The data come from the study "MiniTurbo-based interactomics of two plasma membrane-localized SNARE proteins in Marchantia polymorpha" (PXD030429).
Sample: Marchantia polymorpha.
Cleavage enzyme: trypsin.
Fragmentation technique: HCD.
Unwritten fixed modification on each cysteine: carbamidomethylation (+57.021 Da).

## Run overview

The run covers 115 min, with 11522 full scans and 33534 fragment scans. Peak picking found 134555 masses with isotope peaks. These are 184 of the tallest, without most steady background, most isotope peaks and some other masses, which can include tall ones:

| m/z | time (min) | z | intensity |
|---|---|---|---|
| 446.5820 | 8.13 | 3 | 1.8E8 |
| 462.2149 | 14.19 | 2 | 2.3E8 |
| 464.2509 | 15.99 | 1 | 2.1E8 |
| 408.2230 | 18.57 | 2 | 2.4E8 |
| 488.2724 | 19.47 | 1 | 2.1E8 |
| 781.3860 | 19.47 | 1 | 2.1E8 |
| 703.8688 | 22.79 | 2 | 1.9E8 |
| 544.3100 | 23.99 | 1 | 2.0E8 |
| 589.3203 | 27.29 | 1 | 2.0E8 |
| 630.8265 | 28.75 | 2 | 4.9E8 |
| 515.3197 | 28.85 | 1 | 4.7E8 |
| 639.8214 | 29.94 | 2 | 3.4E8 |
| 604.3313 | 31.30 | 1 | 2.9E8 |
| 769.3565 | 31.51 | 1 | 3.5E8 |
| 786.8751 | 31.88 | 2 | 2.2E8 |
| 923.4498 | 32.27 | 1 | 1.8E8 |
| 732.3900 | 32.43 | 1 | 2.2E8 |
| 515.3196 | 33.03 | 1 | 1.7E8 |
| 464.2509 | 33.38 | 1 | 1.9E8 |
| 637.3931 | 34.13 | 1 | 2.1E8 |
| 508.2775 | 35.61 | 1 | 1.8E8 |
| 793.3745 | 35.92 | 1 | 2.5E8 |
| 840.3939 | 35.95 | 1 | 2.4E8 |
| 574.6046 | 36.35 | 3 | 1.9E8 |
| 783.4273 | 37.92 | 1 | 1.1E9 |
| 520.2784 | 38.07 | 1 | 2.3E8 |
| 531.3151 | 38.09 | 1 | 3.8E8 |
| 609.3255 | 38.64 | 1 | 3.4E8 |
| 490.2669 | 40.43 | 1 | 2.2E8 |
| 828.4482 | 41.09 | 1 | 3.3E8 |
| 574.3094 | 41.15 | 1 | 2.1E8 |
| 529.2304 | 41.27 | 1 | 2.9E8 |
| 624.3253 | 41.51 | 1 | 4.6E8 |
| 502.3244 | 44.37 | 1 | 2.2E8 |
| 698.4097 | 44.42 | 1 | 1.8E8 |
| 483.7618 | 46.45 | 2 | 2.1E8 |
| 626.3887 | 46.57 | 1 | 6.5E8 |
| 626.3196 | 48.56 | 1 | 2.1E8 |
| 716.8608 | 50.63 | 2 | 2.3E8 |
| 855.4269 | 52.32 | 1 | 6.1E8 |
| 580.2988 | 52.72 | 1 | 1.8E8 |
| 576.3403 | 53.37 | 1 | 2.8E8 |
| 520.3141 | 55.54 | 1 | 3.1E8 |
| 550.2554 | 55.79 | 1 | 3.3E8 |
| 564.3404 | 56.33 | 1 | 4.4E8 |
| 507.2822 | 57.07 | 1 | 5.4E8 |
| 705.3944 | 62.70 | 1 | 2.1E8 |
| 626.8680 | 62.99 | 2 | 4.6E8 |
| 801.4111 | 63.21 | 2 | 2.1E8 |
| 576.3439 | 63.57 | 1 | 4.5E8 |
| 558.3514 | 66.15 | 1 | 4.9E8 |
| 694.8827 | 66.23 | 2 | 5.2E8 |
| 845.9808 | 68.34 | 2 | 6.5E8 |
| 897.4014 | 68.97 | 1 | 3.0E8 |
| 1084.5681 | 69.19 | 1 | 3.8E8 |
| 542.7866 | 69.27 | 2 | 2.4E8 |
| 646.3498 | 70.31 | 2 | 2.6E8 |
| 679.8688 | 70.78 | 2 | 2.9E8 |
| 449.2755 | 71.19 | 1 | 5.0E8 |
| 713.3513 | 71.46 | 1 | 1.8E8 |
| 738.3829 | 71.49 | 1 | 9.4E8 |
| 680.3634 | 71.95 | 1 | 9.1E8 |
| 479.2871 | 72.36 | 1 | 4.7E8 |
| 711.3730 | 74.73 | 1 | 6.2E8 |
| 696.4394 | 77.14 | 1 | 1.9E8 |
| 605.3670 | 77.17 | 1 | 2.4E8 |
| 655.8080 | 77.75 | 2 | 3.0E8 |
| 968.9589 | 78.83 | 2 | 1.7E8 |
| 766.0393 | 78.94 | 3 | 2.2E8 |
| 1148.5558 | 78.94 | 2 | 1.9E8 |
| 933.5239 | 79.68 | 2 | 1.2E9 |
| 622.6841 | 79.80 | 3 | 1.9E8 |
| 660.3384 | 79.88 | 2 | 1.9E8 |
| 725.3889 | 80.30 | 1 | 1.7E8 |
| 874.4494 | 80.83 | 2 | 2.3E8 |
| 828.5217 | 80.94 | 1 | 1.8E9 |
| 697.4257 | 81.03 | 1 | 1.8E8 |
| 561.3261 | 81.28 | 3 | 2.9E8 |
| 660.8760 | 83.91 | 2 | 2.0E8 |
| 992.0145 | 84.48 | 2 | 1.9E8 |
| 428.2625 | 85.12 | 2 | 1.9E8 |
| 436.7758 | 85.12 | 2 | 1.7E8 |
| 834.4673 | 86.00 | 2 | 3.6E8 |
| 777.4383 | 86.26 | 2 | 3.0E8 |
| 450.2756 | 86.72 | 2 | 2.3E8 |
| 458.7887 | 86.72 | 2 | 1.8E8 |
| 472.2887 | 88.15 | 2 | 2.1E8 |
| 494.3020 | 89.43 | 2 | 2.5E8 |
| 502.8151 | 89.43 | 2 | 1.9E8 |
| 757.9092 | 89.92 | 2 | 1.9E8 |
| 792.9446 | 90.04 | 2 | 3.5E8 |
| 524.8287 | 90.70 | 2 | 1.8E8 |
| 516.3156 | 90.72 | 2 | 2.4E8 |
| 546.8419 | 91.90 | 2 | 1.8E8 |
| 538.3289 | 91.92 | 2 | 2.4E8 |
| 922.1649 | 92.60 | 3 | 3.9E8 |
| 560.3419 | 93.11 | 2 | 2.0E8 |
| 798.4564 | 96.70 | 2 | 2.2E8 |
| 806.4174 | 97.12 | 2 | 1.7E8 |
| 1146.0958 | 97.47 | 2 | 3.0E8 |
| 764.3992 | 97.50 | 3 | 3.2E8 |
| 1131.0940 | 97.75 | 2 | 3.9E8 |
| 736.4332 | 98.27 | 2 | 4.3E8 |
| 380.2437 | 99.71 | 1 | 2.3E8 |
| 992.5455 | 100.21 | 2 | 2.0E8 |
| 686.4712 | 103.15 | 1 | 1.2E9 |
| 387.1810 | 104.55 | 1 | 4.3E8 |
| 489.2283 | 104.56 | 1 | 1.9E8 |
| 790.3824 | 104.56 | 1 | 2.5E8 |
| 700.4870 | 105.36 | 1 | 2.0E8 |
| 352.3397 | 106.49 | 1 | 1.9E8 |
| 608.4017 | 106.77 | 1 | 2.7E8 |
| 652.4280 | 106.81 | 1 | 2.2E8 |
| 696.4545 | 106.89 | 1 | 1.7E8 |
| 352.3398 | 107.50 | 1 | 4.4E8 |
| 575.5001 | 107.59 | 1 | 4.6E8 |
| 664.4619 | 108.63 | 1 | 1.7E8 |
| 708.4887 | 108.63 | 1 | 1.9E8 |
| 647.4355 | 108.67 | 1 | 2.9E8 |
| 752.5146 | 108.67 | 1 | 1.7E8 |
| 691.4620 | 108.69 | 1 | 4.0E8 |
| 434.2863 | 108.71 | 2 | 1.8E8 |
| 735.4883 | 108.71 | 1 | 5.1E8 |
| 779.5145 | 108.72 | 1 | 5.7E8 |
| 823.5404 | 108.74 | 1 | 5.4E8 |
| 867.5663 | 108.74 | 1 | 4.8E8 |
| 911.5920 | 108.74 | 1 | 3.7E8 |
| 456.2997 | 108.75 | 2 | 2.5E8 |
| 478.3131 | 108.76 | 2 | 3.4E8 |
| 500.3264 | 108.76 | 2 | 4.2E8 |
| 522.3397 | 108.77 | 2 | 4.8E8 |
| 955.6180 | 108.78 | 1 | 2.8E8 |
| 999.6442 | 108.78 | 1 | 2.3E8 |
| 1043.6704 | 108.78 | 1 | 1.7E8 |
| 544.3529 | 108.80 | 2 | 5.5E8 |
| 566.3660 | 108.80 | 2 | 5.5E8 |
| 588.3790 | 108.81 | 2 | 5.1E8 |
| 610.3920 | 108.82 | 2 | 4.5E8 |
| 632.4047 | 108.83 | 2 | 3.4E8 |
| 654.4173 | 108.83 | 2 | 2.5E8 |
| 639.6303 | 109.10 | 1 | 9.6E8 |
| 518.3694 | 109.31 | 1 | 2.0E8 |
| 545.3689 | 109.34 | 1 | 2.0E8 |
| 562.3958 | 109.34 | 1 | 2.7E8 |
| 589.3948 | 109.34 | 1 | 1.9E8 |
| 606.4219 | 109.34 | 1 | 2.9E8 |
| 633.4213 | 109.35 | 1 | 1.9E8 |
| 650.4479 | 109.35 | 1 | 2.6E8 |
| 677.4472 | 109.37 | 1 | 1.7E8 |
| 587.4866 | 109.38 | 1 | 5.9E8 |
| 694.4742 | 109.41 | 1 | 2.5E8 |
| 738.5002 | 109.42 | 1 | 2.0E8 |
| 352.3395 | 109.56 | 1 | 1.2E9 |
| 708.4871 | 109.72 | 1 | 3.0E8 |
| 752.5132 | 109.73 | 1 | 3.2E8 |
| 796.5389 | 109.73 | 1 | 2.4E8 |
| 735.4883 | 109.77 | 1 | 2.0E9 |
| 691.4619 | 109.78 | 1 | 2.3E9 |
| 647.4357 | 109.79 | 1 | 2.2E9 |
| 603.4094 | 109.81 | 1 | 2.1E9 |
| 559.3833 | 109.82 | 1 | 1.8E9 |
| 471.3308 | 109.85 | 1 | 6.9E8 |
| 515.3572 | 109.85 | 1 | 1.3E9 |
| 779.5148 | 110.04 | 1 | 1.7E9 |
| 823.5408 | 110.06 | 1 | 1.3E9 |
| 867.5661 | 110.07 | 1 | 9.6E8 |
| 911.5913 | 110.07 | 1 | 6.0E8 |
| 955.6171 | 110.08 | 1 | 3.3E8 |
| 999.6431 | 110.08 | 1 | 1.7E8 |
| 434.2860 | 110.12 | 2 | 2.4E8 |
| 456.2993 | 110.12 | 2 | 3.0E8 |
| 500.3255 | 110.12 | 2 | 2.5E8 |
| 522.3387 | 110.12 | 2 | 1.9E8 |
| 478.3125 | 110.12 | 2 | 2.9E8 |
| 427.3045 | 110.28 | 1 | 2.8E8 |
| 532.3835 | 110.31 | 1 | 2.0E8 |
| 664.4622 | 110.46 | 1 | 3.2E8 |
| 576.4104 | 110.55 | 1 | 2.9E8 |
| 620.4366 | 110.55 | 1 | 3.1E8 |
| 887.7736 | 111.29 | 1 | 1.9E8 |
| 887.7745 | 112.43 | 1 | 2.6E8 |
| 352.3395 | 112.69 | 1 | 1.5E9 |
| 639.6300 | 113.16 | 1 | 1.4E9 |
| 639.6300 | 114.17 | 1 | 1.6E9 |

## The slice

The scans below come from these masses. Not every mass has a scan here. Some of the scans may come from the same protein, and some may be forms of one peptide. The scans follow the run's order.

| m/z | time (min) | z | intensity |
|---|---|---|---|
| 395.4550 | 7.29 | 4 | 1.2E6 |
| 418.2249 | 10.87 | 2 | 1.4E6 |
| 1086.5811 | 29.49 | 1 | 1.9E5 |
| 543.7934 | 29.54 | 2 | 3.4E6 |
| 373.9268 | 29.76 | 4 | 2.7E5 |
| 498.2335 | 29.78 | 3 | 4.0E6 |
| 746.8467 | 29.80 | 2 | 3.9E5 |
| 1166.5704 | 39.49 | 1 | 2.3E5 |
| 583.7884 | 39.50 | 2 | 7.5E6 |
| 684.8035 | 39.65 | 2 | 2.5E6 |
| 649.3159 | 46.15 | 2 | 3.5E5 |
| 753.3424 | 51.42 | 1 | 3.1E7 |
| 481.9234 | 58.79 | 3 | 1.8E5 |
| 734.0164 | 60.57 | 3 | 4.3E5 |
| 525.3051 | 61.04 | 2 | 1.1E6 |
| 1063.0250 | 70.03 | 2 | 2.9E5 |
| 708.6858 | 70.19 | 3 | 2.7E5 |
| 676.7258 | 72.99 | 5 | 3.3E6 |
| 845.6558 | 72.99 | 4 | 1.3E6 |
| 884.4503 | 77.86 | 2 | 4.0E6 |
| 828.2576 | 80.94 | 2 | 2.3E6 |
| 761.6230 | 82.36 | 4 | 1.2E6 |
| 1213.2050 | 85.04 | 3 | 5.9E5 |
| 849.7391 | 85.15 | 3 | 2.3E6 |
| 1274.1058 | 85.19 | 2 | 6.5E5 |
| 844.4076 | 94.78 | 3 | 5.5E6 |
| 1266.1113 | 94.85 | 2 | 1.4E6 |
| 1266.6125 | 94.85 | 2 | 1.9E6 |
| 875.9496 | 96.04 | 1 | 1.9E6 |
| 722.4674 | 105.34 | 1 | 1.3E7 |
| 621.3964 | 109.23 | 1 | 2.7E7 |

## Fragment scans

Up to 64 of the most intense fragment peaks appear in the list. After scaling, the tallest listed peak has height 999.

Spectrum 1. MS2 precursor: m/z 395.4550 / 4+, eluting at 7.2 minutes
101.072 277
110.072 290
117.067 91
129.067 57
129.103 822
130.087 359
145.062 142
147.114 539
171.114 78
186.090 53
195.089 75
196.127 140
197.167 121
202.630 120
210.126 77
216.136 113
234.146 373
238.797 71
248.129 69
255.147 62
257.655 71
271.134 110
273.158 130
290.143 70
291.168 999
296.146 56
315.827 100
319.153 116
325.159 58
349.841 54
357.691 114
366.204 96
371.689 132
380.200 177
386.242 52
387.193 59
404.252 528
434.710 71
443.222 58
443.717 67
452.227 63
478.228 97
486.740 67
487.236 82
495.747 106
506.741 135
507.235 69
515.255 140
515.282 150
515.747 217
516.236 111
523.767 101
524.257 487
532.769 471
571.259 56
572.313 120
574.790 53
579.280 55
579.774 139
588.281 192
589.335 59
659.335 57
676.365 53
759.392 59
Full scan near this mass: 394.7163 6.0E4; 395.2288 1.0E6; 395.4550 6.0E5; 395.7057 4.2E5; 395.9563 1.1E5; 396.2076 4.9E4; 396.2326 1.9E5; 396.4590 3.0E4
First choice: KLGHEGHSGSGQLGSK
Conf.: very high
Alternative assignments: none close
Annotated peaks: 101.07 (imm(Q)), 110.07 (imm(H)), 117.07 (internal SG-CO), 129.10 (y1-H2O), 130.09 (y1-NH3), 145.06 (internal SG), 147.11 (y1), 171.11 (internal LG), 186.09 (internal GQ), 195.09 (internal GH), 202.63 (y4²⁺), 210.13 (b4-NH3²⁺), 216.14 (y2-H2O), 234.15 (y2), 257.66 (y5-H2O²⁺), 273.16 (y3-H2O), 291.17 (y3), 349.84 (b11³⁺), 371.69 (b7-NH3²⁺), 380.20 (b7²⁺), 386.24 (y4-H2O), 404.25 (y4), 443.22 (b9-H2O²⁺), 443.72 (b9-NH3²⁺), 452.23 (b9²⁺), 486.74 (b10-H2O²⁺), 487.24 (b10-NH3²⁺), 495.75 (b10²⁺), 515.26 (b11-H2O²⁺), 515.28 (y5-NH3), 515.75 (b11-NH3²⁺), 524.26 (b11²⁺), 572.31 (y6-NH3), 579.28 (b12-H2O²⁺), 579.77 (b12-NH3²⁺), 588.28 (b12²⁺), 589.34 (y6), 659.34 (y7-NH3), 676.37 (y7), 759.39 (b7)

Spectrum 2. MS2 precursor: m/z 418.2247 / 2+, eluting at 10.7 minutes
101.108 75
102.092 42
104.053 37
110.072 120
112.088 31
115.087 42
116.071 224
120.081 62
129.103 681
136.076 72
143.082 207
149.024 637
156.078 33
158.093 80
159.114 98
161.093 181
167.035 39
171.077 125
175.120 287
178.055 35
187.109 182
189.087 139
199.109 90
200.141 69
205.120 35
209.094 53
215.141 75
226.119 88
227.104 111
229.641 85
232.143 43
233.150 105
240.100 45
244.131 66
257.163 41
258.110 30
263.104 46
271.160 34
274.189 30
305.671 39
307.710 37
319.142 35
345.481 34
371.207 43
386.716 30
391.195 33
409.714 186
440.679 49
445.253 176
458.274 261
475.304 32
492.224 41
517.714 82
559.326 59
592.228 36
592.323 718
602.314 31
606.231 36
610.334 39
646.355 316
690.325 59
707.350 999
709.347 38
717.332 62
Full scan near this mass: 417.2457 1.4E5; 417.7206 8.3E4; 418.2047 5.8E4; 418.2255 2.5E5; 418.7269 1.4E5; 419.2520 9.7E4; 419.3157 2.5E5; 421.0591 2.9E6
First choice: KDFGNVR
Conf.: very high
Alternative assignments: none close
Annotated peaks: 101.11 (a1), 112.09 (imm(R-NH3)), 120.08 (imm(F)), 158.09 (y1-NH3), 175.12 (y1), 226.12 (b2-H2O), 227.10 (b2-NH3), 244.13 (b2), 257.16 (y2-NH3), 274.19 (y2), 319.14 (internal FGN), 371.21 (y3-NH3), 391.20 (b3), 409.71 (p-NH3²⁺), 445.25 (y4), 592.32 (y5), 690.33 (y6-NH3), 707.35 (y6)

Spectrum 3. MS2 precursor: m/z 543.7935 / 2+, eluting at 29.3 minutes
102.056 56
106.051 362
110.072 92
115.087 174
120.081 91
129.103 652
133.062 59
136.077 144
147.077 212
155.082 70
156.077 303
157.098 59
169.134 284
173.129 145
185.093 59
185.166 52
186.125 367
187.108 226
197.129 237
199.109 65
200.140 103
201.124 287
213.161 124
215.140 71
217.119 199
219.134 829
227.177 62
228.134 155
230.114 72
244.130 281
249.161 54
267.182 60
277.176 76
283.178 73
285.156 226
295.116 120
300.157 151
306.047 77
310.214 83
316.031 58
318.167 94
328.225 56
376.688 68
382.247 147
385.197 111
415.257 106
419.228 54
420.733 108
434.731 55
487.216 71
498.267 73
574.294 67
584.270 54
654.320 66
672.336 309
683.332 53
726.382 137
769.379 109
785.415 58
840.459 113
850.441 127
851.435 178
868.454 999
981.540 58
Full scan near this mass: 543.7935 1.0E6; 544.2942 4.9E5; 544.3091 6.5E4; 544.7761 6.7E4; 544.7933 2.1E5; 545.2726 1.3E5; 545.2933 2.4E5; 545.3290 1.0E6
First choice: GKVGNSEPVLS
Conf.: very high
Alternative assignments: none close
Annotated peaks: 102.06 (imm(E)), 106.05 (y1), 129.10 (internal VG-CO), 157.10 (internal VG), 169.13 (internal PV-CO), 185.17 (internal VL-CO), 186.13 (b2), 197.13 (internal PV), 201.12 (y2-H2O), 213.16 (internal VL), 219.13 (y2), 267.18 (b3-H2O), 310.21 (internal PVL), 376.69 (b8-NH3²⁺), 385.20 (b8²⁺), 415.26 (y4), 434.73 (b9²⁺), 654.32 (b7-H2O), 672.34 (b7), 840.46 (a9), 850.44 (b9-H2O), 851.44 (b9-NH3), 868.45 (b9), 981.54 (b10)

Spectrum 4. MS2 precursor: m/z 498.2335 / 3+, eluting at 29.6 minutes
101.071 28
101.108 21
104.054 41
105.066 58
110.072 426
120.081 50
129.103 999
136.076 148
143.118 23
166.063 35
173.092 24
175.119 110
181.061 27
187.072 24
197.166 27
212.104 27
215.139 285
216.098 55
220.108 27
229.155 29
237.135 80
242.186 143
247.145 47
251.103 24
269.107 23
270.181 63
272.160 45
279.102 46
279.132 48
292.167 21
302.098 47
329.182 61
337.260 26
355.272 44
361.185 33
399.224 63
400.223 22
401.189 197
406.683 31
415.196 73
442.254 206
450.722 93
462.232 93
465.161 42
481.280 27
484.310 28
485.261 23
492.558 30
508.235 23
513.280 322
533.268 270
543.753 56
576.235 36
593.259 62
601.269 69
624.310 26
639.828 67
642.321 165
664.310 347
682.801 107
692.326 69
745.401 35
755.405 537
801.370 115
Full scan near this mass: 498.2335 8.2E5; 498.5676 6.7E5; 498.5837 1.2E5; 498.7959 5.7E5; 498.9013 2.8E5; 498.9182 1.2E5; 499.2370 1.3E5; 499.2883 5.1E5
First choice: KYDADVHMATGER
Conf.: very high
Alternative assignments: none close
Annotated peaks: 101.11 (a1), 104.05 (imm(M)), 110.07 (imm(H)), 136.08 (imm(Y)), 175.12 (y1), 292.17 (b2), 302.10 (internal DAD), 361.19 (y3), 401.19 (y7²⁺), 406.68 (b7-NH3²⁺), 415.20 (b7²⁺), 450.72 (y8²⁺), 462.23 (y4), 465.16 (internal YDAD), 492.56 (p-NH3³⁺), 508.24 (y9²⁺), 533.27 (y5), 543.75 (y10²⁺), 576.24 (b5-NH3), 593.26 (b5), 601.27 (y11²⁺), 664.31 (y6), 682.80 (y12²⁺), 692.33 (b6), 801.37 (y7)

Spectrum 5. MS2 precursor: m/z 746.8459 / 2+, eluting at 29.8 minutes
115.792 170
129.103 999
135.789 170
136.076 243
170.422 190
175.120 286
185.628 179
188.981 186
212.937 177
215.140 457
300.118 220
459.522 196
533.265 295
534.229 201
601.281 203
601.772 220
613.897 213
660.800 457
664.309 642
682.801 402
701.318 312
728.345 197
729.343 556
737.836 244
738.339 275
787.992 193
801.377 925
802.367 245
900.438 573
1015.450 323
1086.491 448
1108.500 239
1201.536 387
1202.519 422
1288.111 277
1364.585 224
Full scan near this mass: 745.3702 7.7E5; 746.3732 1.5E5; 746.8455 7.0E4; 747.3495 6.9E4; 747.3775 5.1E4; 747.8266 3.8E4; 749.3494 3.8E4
Same neutral mass as scan 4, in a different charge state and at about the same time. Recurring here: scan 4's y1, y5, y6, y7 and y12²⁺.
First choice: KYDADVHMATGER
Conf.: very high
Alternative assignments: none close
Annotated peaks: 136.08 (imm(Y)), 175.12 (y1), 533.27 (y5), 664.31 (y6), 682.80 (y12²⁺), 737.84 (p-H2O²⁺), 738.34 (p-NH3²⁺), 801.38 (y7), 900.44 (y8), 1015.45 (y9), 1086.49 (y10), 1201.54 (y11), 1364.59 (y12)

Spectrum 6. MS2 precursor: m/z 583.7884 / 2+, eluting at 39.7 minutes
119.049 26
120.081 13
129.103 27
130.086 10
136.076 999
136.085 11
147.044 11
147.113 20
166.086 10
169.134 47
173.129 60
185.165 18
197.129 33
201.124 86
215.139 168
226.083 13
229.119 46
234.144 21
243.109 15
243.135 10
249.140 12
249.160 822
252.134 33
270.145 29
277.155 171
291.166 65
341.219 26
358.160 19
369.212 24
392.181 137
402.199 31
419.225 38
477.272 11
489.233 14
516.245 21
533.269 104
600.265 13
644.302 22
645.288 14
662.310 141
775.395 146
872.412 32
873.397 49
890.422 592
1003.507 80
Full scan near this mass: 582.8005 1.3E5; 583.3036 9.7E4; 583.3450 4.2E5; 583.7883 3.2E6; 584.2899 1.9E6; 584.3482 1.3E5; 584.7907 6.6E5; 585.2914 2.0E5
First choice: YLDLENQGSK
Conf.: very high
Alternative assignments: none close
Annotated peaks: 129.10 (y1-H2O), 130.09 (y1-NH3), 136.08 (imm(Y)), 147.11 (y1), 201.12 (internal LD-CO), 215.14 (internal LE-CO), 229.12 (internal LD), 234.14 (y2), 243.11 (internal NQ), 243.14 (internal LE), 249.16 (a2), 277.16 (b2), 291.17 (y3), 358.16 (internal DLE), 392.18 (b3), 402.20 (y4-NH3), 419.23 (y4), 516.25 (y5-NH3), 533.27 (y5), 644.30 (y6-H2O), 645.29 (y6-NH3), 662.31 (y6), 775.40 (y7), 872.41 (y8-H2O), 873.40 (y8-NH3), 890.42 (y8), 1003.51 (y9)

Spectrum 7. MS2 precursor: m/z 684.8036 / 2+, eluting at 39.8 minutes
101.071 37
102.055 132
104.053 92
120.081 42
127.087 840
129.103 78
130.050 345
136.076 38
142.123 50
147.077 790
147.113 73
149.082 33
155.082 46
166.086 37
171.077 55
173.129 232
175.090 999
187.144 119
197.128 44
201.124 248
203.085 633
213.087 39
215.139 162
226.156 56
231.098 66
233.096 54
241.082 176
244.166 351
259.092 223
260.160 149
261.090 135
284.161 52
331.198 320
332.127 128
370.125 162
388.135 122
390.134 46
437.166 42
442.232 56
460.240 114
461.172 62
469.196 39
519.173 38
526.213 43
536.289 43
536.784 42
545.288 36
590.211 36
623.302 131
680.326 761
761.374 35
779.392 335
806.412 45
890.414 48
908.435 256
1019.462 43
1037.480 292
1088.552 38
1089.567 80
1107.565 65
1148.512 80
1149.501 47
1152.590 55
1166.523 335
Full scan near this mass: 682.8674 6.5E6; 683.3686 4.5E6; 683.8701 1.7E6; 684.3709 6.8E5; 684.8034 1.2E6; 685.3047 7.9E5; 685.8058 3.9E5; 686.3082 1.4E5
First choice: AMEEEVGYESPK
Conf.: very high
Alternative assignments: none close
Annotated peaks: 102.06 (imm(E)), 104.05 (imm(M)), 129.10 (y1-H2O), 136.08 (imm(Y)), 147.11 (y1), 175.09 (a2), 203.09 (b2), 226.16 (y2-H2O), 231.10 (internal EE-CO), 233.10 (internal ME-CO), 241.08 (internal EE-H2O), 244.17 (y2), 259.09 (internal EE), 261.09 (internal ME), 331.20 (y3), 332.13 (b3), 370.13 (internal EEE-H2O), 388.14 (internal EEE), 390.13 (internal MEE), 437.17 (internal GYES), 442.23 (y4-H2O), 460.24 (y4), 461.17 (b4), 519.17 (internal MEEE), 590.21 (b5), 623.30 (y5), 680.33 (y6), 779.39 (y7), 908.44 (y8), 1019.46 (y9-H2O), 1037.48 (y9), 1148.51 (y10-H2O), 1149.50 (y10-NH3), 1166.52 (y10)

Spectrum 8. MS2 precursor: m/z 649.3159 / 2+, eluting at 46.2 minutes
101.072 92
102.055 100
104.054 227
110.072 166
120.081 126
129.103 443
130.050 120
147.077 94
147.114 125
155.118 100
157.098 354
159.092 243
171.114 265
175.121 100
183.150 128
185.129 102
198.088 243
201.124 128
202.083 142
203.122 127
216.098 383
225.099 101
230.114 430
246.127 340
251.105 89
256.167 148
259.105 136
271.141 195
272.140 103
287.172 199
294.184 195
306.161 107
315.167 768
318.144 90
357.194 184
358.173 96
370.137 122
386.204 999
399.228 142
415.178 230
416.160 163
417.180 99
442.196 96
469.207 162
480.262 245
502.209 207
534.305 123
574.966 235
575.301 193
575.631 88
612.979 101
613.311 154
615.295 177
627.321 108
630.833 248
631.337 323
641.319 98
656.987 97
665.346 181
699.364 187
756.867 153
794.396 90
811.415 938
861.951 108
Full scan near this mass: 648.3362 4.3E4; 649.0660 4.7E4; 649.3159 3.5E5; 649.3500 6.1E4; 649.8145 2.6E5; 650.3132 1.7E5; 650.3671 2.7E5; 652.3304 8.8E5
First choice: VGNSEPVLSHMQ
Conf.: very high
Alternative assignments: none close
Annotated peaks: 101.07 (imm(Q)), 102.06 (imm(E)), 104.05 (imm(M)), 110.07 (imm(H)), 129.10 (a2), 130.05 (y1-NH3), 147.08 (y1), 157.10 (b2), 259.11 (internal GNS), 271.14 (b3), 358.17 (b4), 415.18 (y3), 469.21 (b5-H2O), 502.21 (y4), 534.31 (internal PVLSH), 615.30 (y5), 665.35 (internal PVLSHM), 794.40 (y7-NH3), 811.42 (y7)

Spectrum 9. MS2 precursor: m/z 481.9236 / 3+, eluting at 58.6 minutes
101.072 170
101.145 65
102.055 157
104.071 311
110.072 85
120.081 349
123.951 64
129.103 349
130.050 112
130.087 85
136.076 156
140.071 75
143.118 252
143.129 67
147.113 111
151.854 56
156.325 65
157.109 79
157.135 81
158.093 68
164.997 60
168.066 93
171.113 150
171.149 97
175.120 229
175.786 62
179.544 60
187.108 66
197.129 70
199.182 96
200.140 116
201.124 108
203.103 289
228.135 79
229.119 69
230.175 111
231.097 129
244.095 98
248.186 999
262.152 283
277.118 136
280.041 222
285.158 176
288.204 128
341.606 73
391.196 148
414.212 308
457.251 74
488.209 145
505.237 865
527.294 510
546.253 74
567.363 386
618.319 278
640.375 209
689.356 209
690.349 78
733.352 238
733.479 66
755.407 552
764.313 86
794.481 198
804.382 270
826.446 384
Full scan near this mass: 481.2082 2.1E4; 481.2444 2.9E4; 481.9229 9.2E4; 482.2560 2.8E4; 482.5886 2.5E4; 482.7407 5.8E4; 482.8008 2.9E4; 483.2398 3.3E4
First choice: RQELLDALNESR
Conf.: very high
Alternative assignments: none close
Annotated peaks: 101.07 (imm(Q)), 102.06 (imm(E)), 157.11 (y1-H2O), 158.09 (y1-NH3), 175.12 (y1), 262.15 (y2), 391.20 (y3), 414.21 (b3), 488.21 (y4-NH3), 505.24 (y4), 527.29 (b4), 618.32 (y5), 640.38 (b5), 689.36 (y6), 755.41 (b6), 804.38 (y7), 826.45 (b7)

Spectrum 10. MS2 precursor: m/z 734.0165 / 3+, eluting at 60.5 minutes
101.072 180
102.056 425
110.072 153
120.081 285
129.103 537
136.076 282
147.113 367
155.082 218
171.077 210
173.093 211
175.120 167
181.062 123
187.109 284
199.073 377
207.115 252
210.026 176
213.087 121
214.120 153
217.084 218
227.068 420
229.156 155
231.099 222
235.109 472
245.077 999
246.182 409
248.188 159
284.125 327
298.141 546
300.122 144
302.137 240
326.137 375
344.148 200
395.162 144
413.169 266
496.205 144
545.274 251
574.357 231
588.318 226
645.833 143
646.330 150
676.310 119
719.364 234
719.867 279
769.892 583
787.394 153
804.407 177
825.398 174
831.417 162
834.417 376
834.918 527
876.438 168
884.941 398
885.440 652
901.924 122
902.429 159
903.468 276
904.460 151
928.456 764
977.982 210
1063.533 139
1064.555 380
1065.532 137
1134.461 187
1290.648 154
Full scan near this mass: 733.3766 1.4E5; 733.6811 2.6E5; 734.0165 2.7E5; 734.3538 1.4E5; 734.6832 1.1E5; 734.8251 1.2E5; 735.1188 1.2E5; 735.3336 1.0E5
First choice: EDVSTETFDSGKVDDSQIVK picked at isotope +1
Conf.: very high
Alternative assignments: none close
Annotated peaks: 101.07 (imm(Q)), 102.06 (a1), 120.08 (imm(F)), 129.10 (y1-H2O), 147.11 (y1), 187.11 (internal VS), 213.09 (internal TE-H2O), 217.08 (a2), 227.07 (b2-H2O), 229.16 (y2-NH3), 231.10 (internal TE), 245.08 (b2), 246.18 (y2), 284.13 (internal DVS-H2O), 302.14 (internal DVS), 326.14 (b3-H2O), 344.15 (b3), 413.17 (b4-H2O), 574.36 (y5), 588.32 (y11²⁺), 645.83 (y12²⁺), 646.33 (y12²⁺ iso1), 719.36 (y13²⁺), 719.87 (y13²⁺ iso1), 769.89 (y14²⁺), 787.39 (y7-NH3), 804.41 (y7), 825.40 (y15-H2O²⁺), 834.42 (y15²⁺), 834.92 (y15²⁺ iso1), 876.44 (y16-NH3²⁺), 884.94 (y16²⁺), 885.44 (y16²⁺ iso1), 903.47 (y8), 928.46 (y17²⁺), 977.98 (y18²⁺), 1290.65 (y12)

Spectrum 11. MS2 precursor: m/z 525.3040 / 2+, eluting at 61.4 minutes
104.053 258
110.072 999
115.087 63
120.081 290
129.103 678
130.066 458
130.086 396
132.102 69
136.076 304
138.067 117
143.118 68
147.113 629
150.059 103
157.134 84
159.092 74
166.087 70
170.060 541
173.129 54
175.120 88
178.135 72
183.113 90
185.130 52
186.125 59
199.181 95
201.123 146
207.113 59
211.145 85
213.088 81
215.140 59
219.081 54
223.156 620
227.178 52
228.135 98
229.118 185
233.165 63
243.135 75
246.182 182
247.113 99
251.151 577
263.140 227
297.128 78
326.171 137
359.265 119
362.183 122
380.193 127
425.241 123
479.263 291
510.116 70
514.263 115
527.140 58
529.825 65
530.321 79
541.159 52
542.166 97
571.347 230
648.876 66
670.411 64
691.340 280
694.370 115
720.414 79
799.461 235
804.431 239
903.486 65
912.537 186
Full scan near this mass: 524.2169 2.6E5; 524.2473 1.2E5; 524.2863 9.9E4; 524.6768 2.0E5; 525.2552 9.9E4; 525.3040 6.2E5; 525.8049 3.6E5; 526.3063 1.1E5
First choice: HLEVPDLVK
Conf.: very high
Alternative assignments: none close
Annotated peaks: 110.07 (imm(H)), 129.10 (y1-H2O), 130.09 (y1-NH3), 147.11 (y1), 201.12 (internal EV-CO), 213.09 (internal PD), 215.14 (internal LE-CO), 223.16 (a2), 229.12 (internal EV), 243.14 (internal LE), 246.18 (y2), 251.15 (b2), 326.17 (internal EVP), 359.27 (y3), 362.18 (b3-H2O), 380.19 (b3), 425.24 (internal VPDL), 479.26 (b4), 571.35 (y5), 670.41 (y6), 691.34 (b6), 799.46 (y7), 804.43 (b7), 903.49 (b8), 912.54 (y8)

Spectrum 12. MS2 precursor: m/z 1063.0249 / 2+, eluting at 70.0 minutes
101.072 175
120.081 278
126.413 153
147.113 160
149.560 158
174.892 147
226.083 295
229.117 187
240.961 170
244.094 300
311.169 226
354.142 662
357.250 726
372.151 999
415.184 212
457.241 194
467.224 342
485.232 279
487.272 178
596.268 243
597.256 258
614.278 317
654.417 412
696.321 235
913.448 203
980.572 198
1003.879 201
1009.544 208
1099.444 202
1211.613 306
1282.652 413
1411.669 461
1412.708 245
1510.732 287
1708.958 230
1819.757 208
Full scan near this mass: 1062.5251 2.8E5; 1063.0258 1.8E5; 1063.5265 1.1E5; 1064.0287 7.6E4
First choice: ENQIEVEASDEPEPVTPLK picked at isotope +1
Conf.: very high
Alternative assignments: none close
Annotated peaks: 101.07 (imm(Q)), 147.11 (y1), 226.08 (b2-H2O), 229.12 (internal EV), 244.09 (b2), 354.14 (b3-H2O), 357.25 (y3), 372.15 (b3), 457.24 (a4), 467.22 (b4-H2O), 485.23 (b4), 596.27 (b5-H2O), 597.26 (b5-NH3), 614.28 (b5), 654.42 (y6), 696.32 (b6-NH3), 1009.54 (y9), 1211.61 (y11), 1282.65 (y12)

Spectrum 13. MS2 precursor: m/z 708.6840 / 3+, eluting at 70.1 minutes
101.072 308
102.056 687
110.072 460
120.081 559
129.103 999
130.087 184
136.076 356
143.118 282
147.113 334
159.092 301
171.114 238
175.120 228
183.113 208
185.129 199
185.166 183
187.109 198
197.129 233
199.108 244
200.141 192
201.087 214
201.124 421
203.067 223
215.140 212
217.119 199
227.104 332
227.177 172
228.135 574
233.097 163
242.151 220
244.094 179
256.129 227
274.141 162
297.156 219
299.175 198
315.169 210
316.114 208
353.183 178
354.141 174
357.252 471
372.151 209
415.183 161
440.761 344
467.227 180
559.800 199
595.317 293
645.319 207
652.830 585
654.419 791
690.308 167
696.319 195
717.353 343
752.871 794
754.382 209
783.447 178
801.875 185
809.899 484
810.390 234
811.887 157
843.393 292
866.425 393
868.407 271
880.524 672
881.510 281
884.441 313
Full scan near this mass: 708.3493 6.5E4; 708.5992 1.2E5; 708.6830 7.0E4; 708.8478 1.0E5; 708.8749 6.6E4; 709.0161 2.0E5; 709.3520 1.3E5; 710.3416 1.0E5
First choice: ENQIEVEASDEPEPVTPLK
Conf.: high
Alternative assignments: none close
Annotated peaks: 101.07 (imm(Q)), 102.06 (a1), 129.10 (y1-H2O), 130.09 (y1-NH3), 147.11 (y1), 244.09 (b2), 354.14 (b3-H2O), 357.25 (y3), 372.15 (b3), 440.76 (y8²⁺), 467.23 (b4-H2O), 654.42 (y6), 696.32 (b6-NH3), 811.89 (y15-NH3²⁺), 880.52 (y8)

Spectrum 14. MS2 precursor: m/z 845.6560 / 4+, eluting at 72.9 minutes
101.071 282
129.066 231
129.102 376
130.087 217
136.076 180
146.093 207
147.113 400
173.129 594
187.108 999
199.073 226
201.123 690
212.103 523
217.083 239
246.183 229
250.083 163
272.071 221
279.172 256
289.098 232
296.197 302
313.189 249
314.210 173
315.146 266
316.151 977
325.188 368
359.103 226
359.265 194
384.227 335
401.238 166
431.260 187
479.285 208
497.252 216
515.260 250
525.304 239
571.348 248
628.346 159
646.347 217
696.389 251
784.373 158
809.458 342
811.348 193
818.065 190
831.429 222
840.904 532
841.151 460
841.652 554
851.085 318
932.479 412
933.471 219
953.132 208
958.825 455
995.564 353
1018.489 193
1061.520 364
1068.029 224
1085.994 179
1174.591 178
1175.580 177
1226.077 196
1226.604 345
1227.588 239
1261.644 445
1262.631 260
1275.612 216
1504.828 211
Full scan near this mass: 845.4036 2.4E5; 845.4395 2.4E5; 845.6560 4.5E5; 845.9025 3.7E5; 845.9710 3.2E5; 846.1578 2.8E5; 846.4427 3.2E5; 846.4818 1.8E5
First choice: QCSEPNIVTTDVSHCSEQEKHLEVPDLVK picked at isotope +1
Conf.: high
Alternative assignments: QCSEPNIVTTDVSHCSEQ[+0.9840]EKHLEVPDLVK [very low]
Annotated peaks (best match): 101.07 (a1), 129.10 (y1-H2O), 130.09 (y1-NH3), 147.11 (y1), 246.18 (y2), 272.07 (b2-NH3), 289.10 (b2), 296.20 (internal IVT-H2O), 314.21 (internal IVT), 316.15 (internal TDV), 325.19 (internal PNI), 359.10 (b3-NH3), 359.27 (y3), 525.30 (y9²⁺), 571.35 (y5), 811.35 (b7-H2O), 840.90 (p-H2O⁴⁺), 841.15 (p-NH3⁴⁺), 958.83 (y25³⁺), 1175.58 (y20²⁺)

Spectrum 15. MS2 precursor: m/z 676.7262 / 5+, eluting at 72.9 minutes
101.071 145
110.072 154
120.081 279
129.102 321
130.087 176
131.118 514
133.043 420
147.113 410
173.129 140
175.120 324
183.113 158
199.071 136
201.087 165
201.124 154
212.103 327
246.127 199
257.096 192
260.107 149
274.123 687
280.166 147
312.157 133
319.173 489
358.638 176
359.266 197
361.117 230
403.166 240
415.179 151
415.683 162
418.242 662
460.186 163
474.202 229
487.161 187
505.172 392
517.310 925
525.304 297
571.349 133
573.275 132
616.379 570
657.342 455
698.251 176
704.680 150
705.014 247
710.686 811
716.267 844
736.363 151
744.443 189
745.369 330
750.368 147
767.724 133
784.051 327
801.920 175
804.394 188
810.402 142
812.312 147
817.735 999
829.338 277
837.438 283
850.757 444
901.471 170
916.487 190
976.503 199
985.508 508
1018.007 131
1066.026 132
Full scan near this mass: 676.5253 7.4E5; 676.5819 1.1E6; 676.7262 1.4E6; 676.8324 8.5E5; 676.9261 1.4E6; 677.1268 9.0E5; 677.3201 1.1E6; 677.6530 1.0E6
First choice: QCSEPNIVTTDVSHCSEQEKHLEVPDLVK picked at isotope +1
Conf.: high
Alternative assignments: none close
Annotated peaks: 101.07 (a1), 110.07 (imm(H)), 129.10 (y1-H2O), 130.09 (y1-NH3), 133.04 (imm(C(cam))), 147.11 (y1), 312.16 (internal VPD), 359.27 (y3), 487.16 (b4-H2O), 505.17 (b4), 525.30 (y9²⁺), 571.35 (y5), 698.25 (b6-H2O), 716.27 (b6), 750.37 (y19³⁺), 784.05 (y20³⁺), 817.74 (y21³⁺), 850.76 (y22³⁺), 1018.01 (y17²⁺)

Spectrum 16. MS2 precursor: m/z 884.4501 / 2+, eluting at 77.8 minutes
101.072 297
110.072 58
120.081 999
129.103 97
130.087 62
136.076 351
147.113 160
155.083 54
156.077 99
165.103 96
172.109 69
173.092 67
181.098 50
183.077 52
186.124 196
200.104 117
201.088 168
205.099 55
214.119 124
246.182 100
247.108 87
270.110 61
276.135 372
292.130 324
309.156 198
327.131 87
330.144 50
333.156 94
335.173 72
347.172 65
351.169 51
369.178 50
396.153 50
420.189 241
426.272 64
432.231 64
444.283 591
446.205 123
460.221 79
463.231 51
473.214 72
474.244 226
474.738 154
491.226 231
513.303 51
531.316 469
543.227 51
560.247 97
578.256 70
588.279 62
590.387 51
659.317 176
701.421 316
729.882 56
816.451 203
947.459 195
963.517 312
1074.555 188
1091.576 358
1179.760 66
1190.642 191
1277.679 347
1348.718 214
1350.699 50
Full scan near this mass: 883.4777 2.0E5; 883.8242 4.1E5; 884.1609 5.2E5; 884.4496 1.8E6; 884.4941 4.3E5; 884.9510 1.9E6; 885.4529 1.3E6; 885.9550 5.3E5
First choice: SGFQASVQFDGISPTVK
Conf.: very high
Alternative assignments: none close
Annotated peaks: 101.07 (imm(Q)), 120.08 (imm(F)), 129.10 (y1-H2O), 130.09 (y1-NH3), 147.11 (y1), 172.11 (internal QA-CO), 200.10 (internal QA), 205.10 (internal GF), 246.18 (y2), 276.14 (internal FQ), 292.13 (b3), 333.16 (internal GFQ), 347.17 (internal FQA), 420.19 (b4), 426.27 (y4-H2O), 444.28 (y4), 463.23 (a5), 473.21 (b5-H2O), 491.23 (b5), 513.30 (y5-H2O), 531.32 (y5), 560.25 (b6-H2O), 578.26 (b6), 659.32 (b7-H2O), 701.42 (y7), 729.88 (y14-H2O²⁺), 816.45 (y8), 963.52 (y9), 1074.56 (y10-NH3), 1091.58 (y10), 1190.64 (y11), 1277.68 (y12), 1348.72 (y13)

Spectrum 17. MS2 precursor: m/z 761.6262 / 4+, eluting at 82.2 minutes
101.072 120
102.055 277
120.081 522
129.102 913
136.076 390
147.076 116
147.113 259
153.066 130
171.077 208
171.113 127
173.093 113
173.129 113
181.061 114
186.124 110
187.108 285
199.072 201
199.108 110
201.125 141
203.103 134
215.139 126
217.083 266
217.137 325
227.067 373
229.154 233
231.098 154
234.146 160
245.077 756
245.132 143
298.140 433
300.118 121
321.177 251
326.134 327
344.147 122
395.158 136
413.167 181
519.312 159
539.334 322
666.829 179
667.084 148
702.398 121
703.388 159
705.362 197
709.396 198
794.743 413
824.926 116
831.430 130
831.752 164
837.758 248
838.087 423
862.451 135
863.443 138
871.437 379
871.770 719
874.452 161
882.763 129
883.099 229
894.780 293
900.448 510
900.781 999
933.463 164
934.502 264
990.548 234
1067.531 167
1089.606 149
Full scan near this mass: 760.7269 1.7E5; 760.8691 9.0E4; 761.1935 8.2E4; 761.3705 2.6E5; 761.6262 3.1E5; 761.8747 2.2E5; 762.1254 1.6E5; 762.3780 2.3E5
First choice: EDVSTETFDSGKVDDSQIVKDLDVVSSK picked at isotope +1
Conf.: very high
Alternative assignments: none close
Annotated peaks: 101.07 (imm(Q)), 102.06 (a1), 120.08 (imm(F)), 129.10 (y1-H2O), 147.11 (y1), 217.08 (a2), 227.07 (b2-H2O), 234.15 (y2), 245.08 (b2), 321.18 (y3), 326.13 (b3-H2O), 344.15 (b3), 413.17 (b4-H2O), 519.31 (y5), 709.40 (y13²⁺), 794.74 (y22³⁺), 837.76 (y23³⁺), 838.09 (y23³⁺ iso1), 862.45 (y8), 871.44 (y24³⁺), 871.77 (y24³⁺ iso1), 900.45 (y25³⁺), 900.78 (y25³⁺ iso1), 933.46 (y26³⁺), 990.55 (y9), 1067.53 (y20²⁺), 1089.61 (y10)

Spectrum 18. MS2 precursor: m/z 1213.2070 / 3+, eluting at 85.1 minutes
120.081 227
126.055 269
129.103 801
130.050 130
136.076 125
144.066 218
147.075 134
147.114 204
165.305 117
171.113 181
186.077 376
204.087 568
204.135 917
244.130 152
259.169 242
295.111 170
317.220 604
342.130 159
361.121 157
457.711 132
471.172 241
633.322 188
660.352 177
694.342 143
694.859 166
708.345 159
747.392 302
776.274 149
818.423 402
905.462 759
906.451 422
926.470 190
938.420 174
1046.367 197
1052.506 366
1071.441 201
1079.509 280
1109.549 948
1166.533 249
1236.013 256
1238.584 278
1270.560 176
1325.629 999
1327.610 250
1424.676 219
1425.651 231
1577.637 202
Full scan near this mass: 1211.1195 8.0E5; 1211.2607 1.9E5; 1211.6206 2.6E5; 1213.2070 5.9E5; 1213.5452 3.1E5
First choice: EVKEDLFM[+15.9949]ASPEDEGSCAEAVSEGFSASDDILGK picked at isotope +2
Conf.: high
Alternative assignments: none close
Annotated peaks: 120.08 (imm(F)), 129.10 (y1-H2O), 147.11 (y1), 171.11 (internal AV), 204.14 (y2), 295.11 (internal FM[+15.9949]), 317.22 (y3), 342.13 (internal PED), 361.12 (internal CAE), 471.17 (internal PEDE), 660.35 (y6), 747.39 (y7), 818.42 (y8), 905.46 (y9), 1052.51 (y10), 1079.51 (b9), 1109.55 (y11), 1166.53 (b10), 1238.58 (y12), 1325.63 (y13), 1424.68 (y14)

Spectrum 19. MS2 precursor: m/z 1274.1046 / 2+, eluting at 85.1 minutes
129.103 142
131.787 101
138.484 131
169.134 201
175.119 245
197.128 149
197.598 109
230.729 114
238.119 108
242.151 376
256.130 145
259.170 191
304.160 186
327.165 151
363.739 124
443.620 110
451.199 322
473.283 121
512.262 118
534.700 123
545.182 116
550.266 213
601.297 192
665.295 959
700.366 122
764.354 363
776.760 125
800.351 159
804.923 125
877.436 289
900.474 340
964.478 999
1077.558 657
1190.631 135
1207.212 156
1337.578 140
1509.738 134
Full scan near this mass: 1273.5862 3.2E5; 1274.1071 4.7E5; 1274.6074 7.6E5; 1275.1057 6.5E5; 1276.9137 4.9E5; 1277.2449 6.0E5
First choice: LQADENDNANNSALLSLVDVM[+15.9949]ER
Conf.: very high
Alternative assignments: none close
Annotated peaks: 175.12 (y1), 242.15 (b2), 304.16 (y2), 451.20 (y3), 550.27 (y4), 601.30 (y5-CH4SO), 665.30 (y5), 700.37 (y6-CH4SO), 764.35 (y6), 877.44 (y7), 900.47 (y8-CH4SO), 964.48 (y8), 1077.56 (y9), 1190.63 (y10)

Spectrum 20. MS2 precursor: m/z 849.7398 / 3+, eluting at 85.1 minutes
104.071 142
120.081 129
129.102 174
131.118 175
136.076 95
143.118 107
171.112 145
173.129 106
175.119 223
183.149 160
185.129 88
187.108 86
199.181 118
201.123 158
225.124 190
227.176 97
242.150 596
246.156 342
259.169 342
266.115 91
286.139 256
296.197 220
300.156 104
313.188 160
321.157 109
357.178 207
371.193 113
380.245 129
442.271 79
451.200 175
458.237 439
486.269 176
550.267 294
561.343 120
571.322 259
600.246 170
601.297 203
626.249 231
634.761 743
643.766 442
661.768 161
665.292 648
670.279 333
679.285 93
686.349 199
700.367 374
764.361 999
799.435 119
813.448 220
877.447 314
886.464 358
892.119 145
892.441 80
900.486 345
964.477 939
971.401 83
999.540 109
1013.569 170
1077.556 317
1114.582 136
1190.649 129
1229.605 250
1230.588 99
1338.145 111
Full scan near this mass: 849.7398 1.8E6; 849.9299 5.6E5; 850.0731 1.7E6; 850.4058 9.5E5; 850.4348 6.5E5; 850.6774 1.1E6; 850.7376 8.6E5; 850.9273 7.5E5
Same neutral mass as scan 19, at another charge and at about the same time. Shared peaks include scan 19's y3, y4, y5, y6, y7, y8, y9 and y10.
First choice: LQADENDNANNSALLSLVDVM[+15.9949]ER
Conf.: very high
Alternative assignments: none close
Annotated peaks: 175.12 (y1), 225.12 (b2-NH3), 242.15 (b2), 313.19 (b3), 451.20 (y3), 486.27 (y4-CH4SO), 550.27 (y4), 601.30 (y5-CH4SO), 665.29 (y5), 700.37 (y6-CH4SO), 764.36 (y6), 813.45 (y7-CH4SO), 877.45 (y7), 900.49 (y8-CH4SO), 964.48 (y8), 971.40 (b9), 1013.57 (y9-CH4SO), 1077.56 (y9), 1190.65 (y10)

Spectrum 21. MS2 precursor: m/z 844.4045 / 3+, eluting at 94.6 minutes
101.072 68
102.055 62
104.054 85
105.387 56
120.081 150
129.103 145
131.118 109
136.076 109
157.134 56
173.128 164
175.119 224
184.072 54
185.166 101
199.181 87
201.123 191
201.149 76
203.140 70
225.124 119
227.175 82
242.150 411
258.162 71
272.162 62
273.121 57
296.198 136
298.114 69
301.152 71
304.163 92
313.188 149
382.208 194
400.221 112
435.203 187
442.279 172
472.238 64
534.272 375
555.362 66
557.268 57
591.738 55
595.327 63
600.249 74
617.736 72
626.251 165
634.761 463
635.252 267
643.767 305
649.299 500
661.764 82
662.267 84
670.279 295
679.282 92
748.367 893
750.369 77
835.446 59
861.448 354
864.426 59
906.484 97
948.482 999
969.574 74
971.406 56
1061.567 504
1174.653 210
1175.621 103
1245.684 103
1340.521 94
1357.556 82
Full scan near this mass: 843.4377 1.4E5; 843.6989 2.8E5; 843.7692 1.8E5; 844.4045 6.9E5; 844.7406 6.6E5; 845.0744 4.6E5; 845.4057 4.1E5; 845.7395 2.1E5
Compared with scan 19, the neutral mass is about 16.00 Da lighter. The peaks in common include that scan's b2, y1 and y2. Moved by the same mass: scan 19's y3 to 435.20, y4 to 534.27, y5 to 649.30, y6 to 748.37, y7 to 861.45.
First choice: LQADENDNANNSALLSLVDVMER
Conf.: very high
Alternative assignments: none close
Annotated peaks: 101.07 (imm(Q)), 102.06 (imm(E)), 104.05 (imm(M)), 173.13 (internal LS-CO), 175.12 (y1), 199.18 (internal LL-CO), 201.12 (internal LS), 225.12 (b2-NH3), 227.18 (internal LL), 242.15 (b2), 272.16 (internal SAL), 273.12 (internal NSA), 304.16 (y2), 313.19 (b3), 435.20 (y3), 534.27 (y4), 649.30 (y5), 748.37 (y6), 861.45 (y7), 948.48 (y8), 971.41 (b9), 1061.57 (y9), 1174.65 (y10), 1245.68 (y11), 1357.56 (b13)

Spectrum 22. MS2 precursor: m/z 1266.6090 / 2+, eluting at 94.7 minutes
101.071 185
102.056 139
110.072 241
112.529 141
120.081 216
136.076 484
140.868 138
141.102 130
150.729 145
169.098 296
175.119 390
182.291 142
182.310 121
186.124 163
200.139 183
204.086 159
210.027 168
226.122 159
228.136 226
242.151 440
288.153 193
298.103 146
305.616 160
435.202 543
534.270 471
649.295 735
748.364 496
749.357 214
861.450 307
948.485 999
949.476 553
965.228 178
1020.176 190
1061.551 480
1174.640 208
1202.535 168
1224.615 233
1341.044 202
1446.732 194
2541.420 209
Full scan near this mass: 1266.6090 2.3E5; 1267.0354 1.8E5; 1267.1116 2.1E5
First choice: LQADENDNANNSALLSLVDVMER picked at isotope +1
Conf.: high
Alternative assignments: none close
Annotated peaks: 101.07 (imm(Q)), 102.06 (imm(E)), 175.12 (y1), 242.15 (b2), 435.20 (y3), 534.27 (y4), 649.30 (y5), 748.36 (y6), 861.45 (y7), 948.49 (y8), 1061.55 (y9), 1174.64 (y10)

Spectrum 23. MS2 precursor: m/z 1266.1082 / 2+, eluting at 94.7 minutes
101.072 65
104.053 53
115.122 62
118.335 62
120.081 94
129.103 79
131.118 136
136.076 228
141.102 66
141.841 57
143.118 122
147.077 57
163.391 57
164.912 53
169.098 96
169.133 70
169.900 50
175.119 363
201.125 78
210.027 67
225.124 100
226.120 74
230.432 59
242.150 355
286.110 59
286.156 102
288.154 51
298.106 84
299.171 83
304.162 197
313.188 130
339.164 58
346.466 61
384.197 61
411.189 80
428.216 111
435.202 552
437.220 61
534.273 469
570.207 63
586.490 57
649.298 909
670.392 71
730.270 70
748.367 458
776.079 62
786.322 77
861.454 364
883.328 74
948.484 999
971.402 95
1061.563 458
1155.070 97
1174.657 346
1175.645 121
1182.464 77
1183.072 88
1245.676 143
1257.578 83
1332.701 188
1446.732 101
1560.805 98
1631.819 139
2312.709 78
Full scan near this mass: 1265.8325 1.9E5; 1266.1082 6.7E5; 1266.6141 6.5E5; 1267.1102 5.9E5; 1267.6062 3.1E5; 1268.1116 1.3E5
The same neutral mass as scan 21, in a different charge state and at about the same time. Recurring here: scan 21's y4, y5, y6, y7, y8, y9, y10 and y11.
First choice: LQADENDNANNSALLSLVDVMER
Conf.: very high
Alternative assignments: none close
Annotated peaks: 101.07 (imm(Q)), 104.05 (imm(M)), 175.12 (y1), 201.13 (internal LS), 225.12 (b2-NH3), 242.15 (b2), 286.16 (y2-H2O), 304.16 (y2), 313.19 (b3), 411.19 (b4-NH3), 428.22 (b4), 435.20 (y3), 534.27 (y4), 649.30 (y5), 748.37 (y6), 786.32 (b7), 861.45 (y7), 883.33 (b8-NH3), 948.48 (y8), 971.40 (b9), 1061.56 (y9), 1174.66 (y10), 1182.46 (b11-NH3), 1245.68 (y11), 1257.58 (p-NH3²⁺), 1332.70 (y12), 1560.81 (y14), 1631.82 (y15)

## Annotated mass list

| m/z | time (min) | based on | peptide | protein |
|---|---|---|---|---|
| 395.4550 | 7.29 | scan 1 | KLGHEGHSGSGQLGSK | Uncharacterized protein (A0AAF6AT26) |
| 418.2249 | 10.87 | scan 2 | KDFGNVR | Uncharacterized protein (A0AAF6AT26) |
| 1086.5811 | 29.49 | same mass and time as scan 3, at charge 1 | GKVGNSEPVLS | Uncharacterized protein (A0AAF6AT26) |
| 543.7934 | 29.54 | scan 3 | GKVGNSEPVLS | Uncharacterized protein (A0AAF6AT26) |
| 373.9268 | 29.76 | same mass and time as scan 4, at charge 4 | KYDADVHMATGER | Uncharacterized protein (A0AAF6AT26) |
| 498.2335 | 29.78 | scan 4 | KYDADVHMATGER | Uncharacterized protein (A0AAF6AT26) |
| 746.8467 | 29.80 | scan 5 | KYDADVHMATGER | Uncharacterized protein (A0AAF6AT26) |
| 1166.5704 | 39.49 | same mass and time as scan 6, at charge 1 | YLDLENQGSK | Uncharacterized protein (A0AAF6AT26) |
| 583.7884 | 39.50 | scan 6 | YLDLENQGSK | Uncharacterized protein (A0AAF6AT26) |
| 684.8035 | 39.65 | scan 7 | AMEEEVGYESPK | Uncharacterized protein (A0AAF6AT26) |
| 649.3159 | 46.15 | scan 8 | VGNSEPVLSHMQ | Uncharacterized protein (A0AAF6AT26) |
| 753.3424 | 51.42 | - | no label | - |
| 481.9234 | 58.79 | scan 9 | RQELLDALNESR | Uncharacterized protein (A0AAF6AT26) |
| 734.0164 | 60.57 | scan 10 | EDVSTETFDSGKVDDSQIVK picked at isotope +1 | Uncharacterized protein (A0AAF6AT26) |
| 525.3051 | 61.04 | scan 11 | HLEVPDLVK | Uncharacterized protein (A0AAF6AT26) |
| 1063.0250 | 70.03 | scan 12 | ENQIEVEASDEPEPVTPLK picked at isotope +1 | Uncharacterized protein (A0AAF6AT26) |
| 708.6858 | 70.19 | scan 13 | ENQIEVEASDEPEPVTPLK | Uncharacterized protein (A0AAF6AT26) |
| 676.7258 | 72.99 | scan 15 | QCSEPNIVTTDVSHCSEQEKHLEVPDLVK picked at isotope +1 | Uncharacterized protein (A0AAF6AT26) |
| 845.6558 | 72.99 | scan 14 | QCSEPNIVTTDVSHCSEQEKHLEVPDLVK picked at isotope +1 | Uncharacterized protein (A0AAF6AT26) |
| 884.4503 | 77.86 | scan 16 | SGFQASVQFDGISPTVK | Uncharacterized protein (A0AAF6AT26) |
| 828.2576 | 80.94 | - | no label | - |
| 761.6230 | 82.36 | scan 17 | EDVSTETFDSGKVDDSQIVKDLDVVSSK picked at isotope +1 | Uncharacterized protein (A0AAF6AT26) |
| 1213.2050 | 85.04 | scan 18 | EVKEDLFM[+15.9949]ASPEDEGSCAEAVSEGFSASDDILGK picked at isotope +2 | Uncharacterized protein (A0AAF6AT26) |
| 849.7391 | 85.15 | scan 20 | LQADENDNANNSALLSLVDVM[+15.9949]ER | Uncharacterized protein (A0AAF6AT26) |
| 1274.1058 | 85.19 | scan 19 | LQADENDNANNSALLSLVDVM[+15.9949]ER | Uncharacterized protein (A0AAF6AT26) |
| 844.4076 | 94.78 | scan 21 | LQADENDNANNSALLSLVDVMER | Uncharacterized protein (A0AAF6AT26) |
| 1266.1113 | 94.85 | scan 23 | LQADENDNANNSALLSLVDVMER | Uncharacterized protein (A0AAF6AT26) |
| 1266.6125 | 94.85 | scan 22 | LQADENDNANNSALLSLVDVMER picked at isotope +1 | Uncharacterized protein (A0AAF6AT26) |
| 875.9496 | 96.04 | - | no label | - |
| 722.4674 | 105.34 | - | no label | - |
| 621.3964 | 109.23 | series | likely a PEG-type polymer or detergent, in a series with steps of C2H4O | - |

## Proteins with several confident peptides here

- Scans 1, 2, 3, 4, 5, 6, 7, 8, 9, 10, 11, 12, 13, 14, 15, 16, 17, 18, 19, 20, 21, 22 and 23: 16 peptides of Uncharacterized protein (Mp_1g22270, A0AAF6AT26). These scans cover residues 682-697, 700-724, 792-798, 832-845, 856-878, 888-897, 981-992, 1065-1100, 1220-1248 and 1441-1502 of its 3161 residues.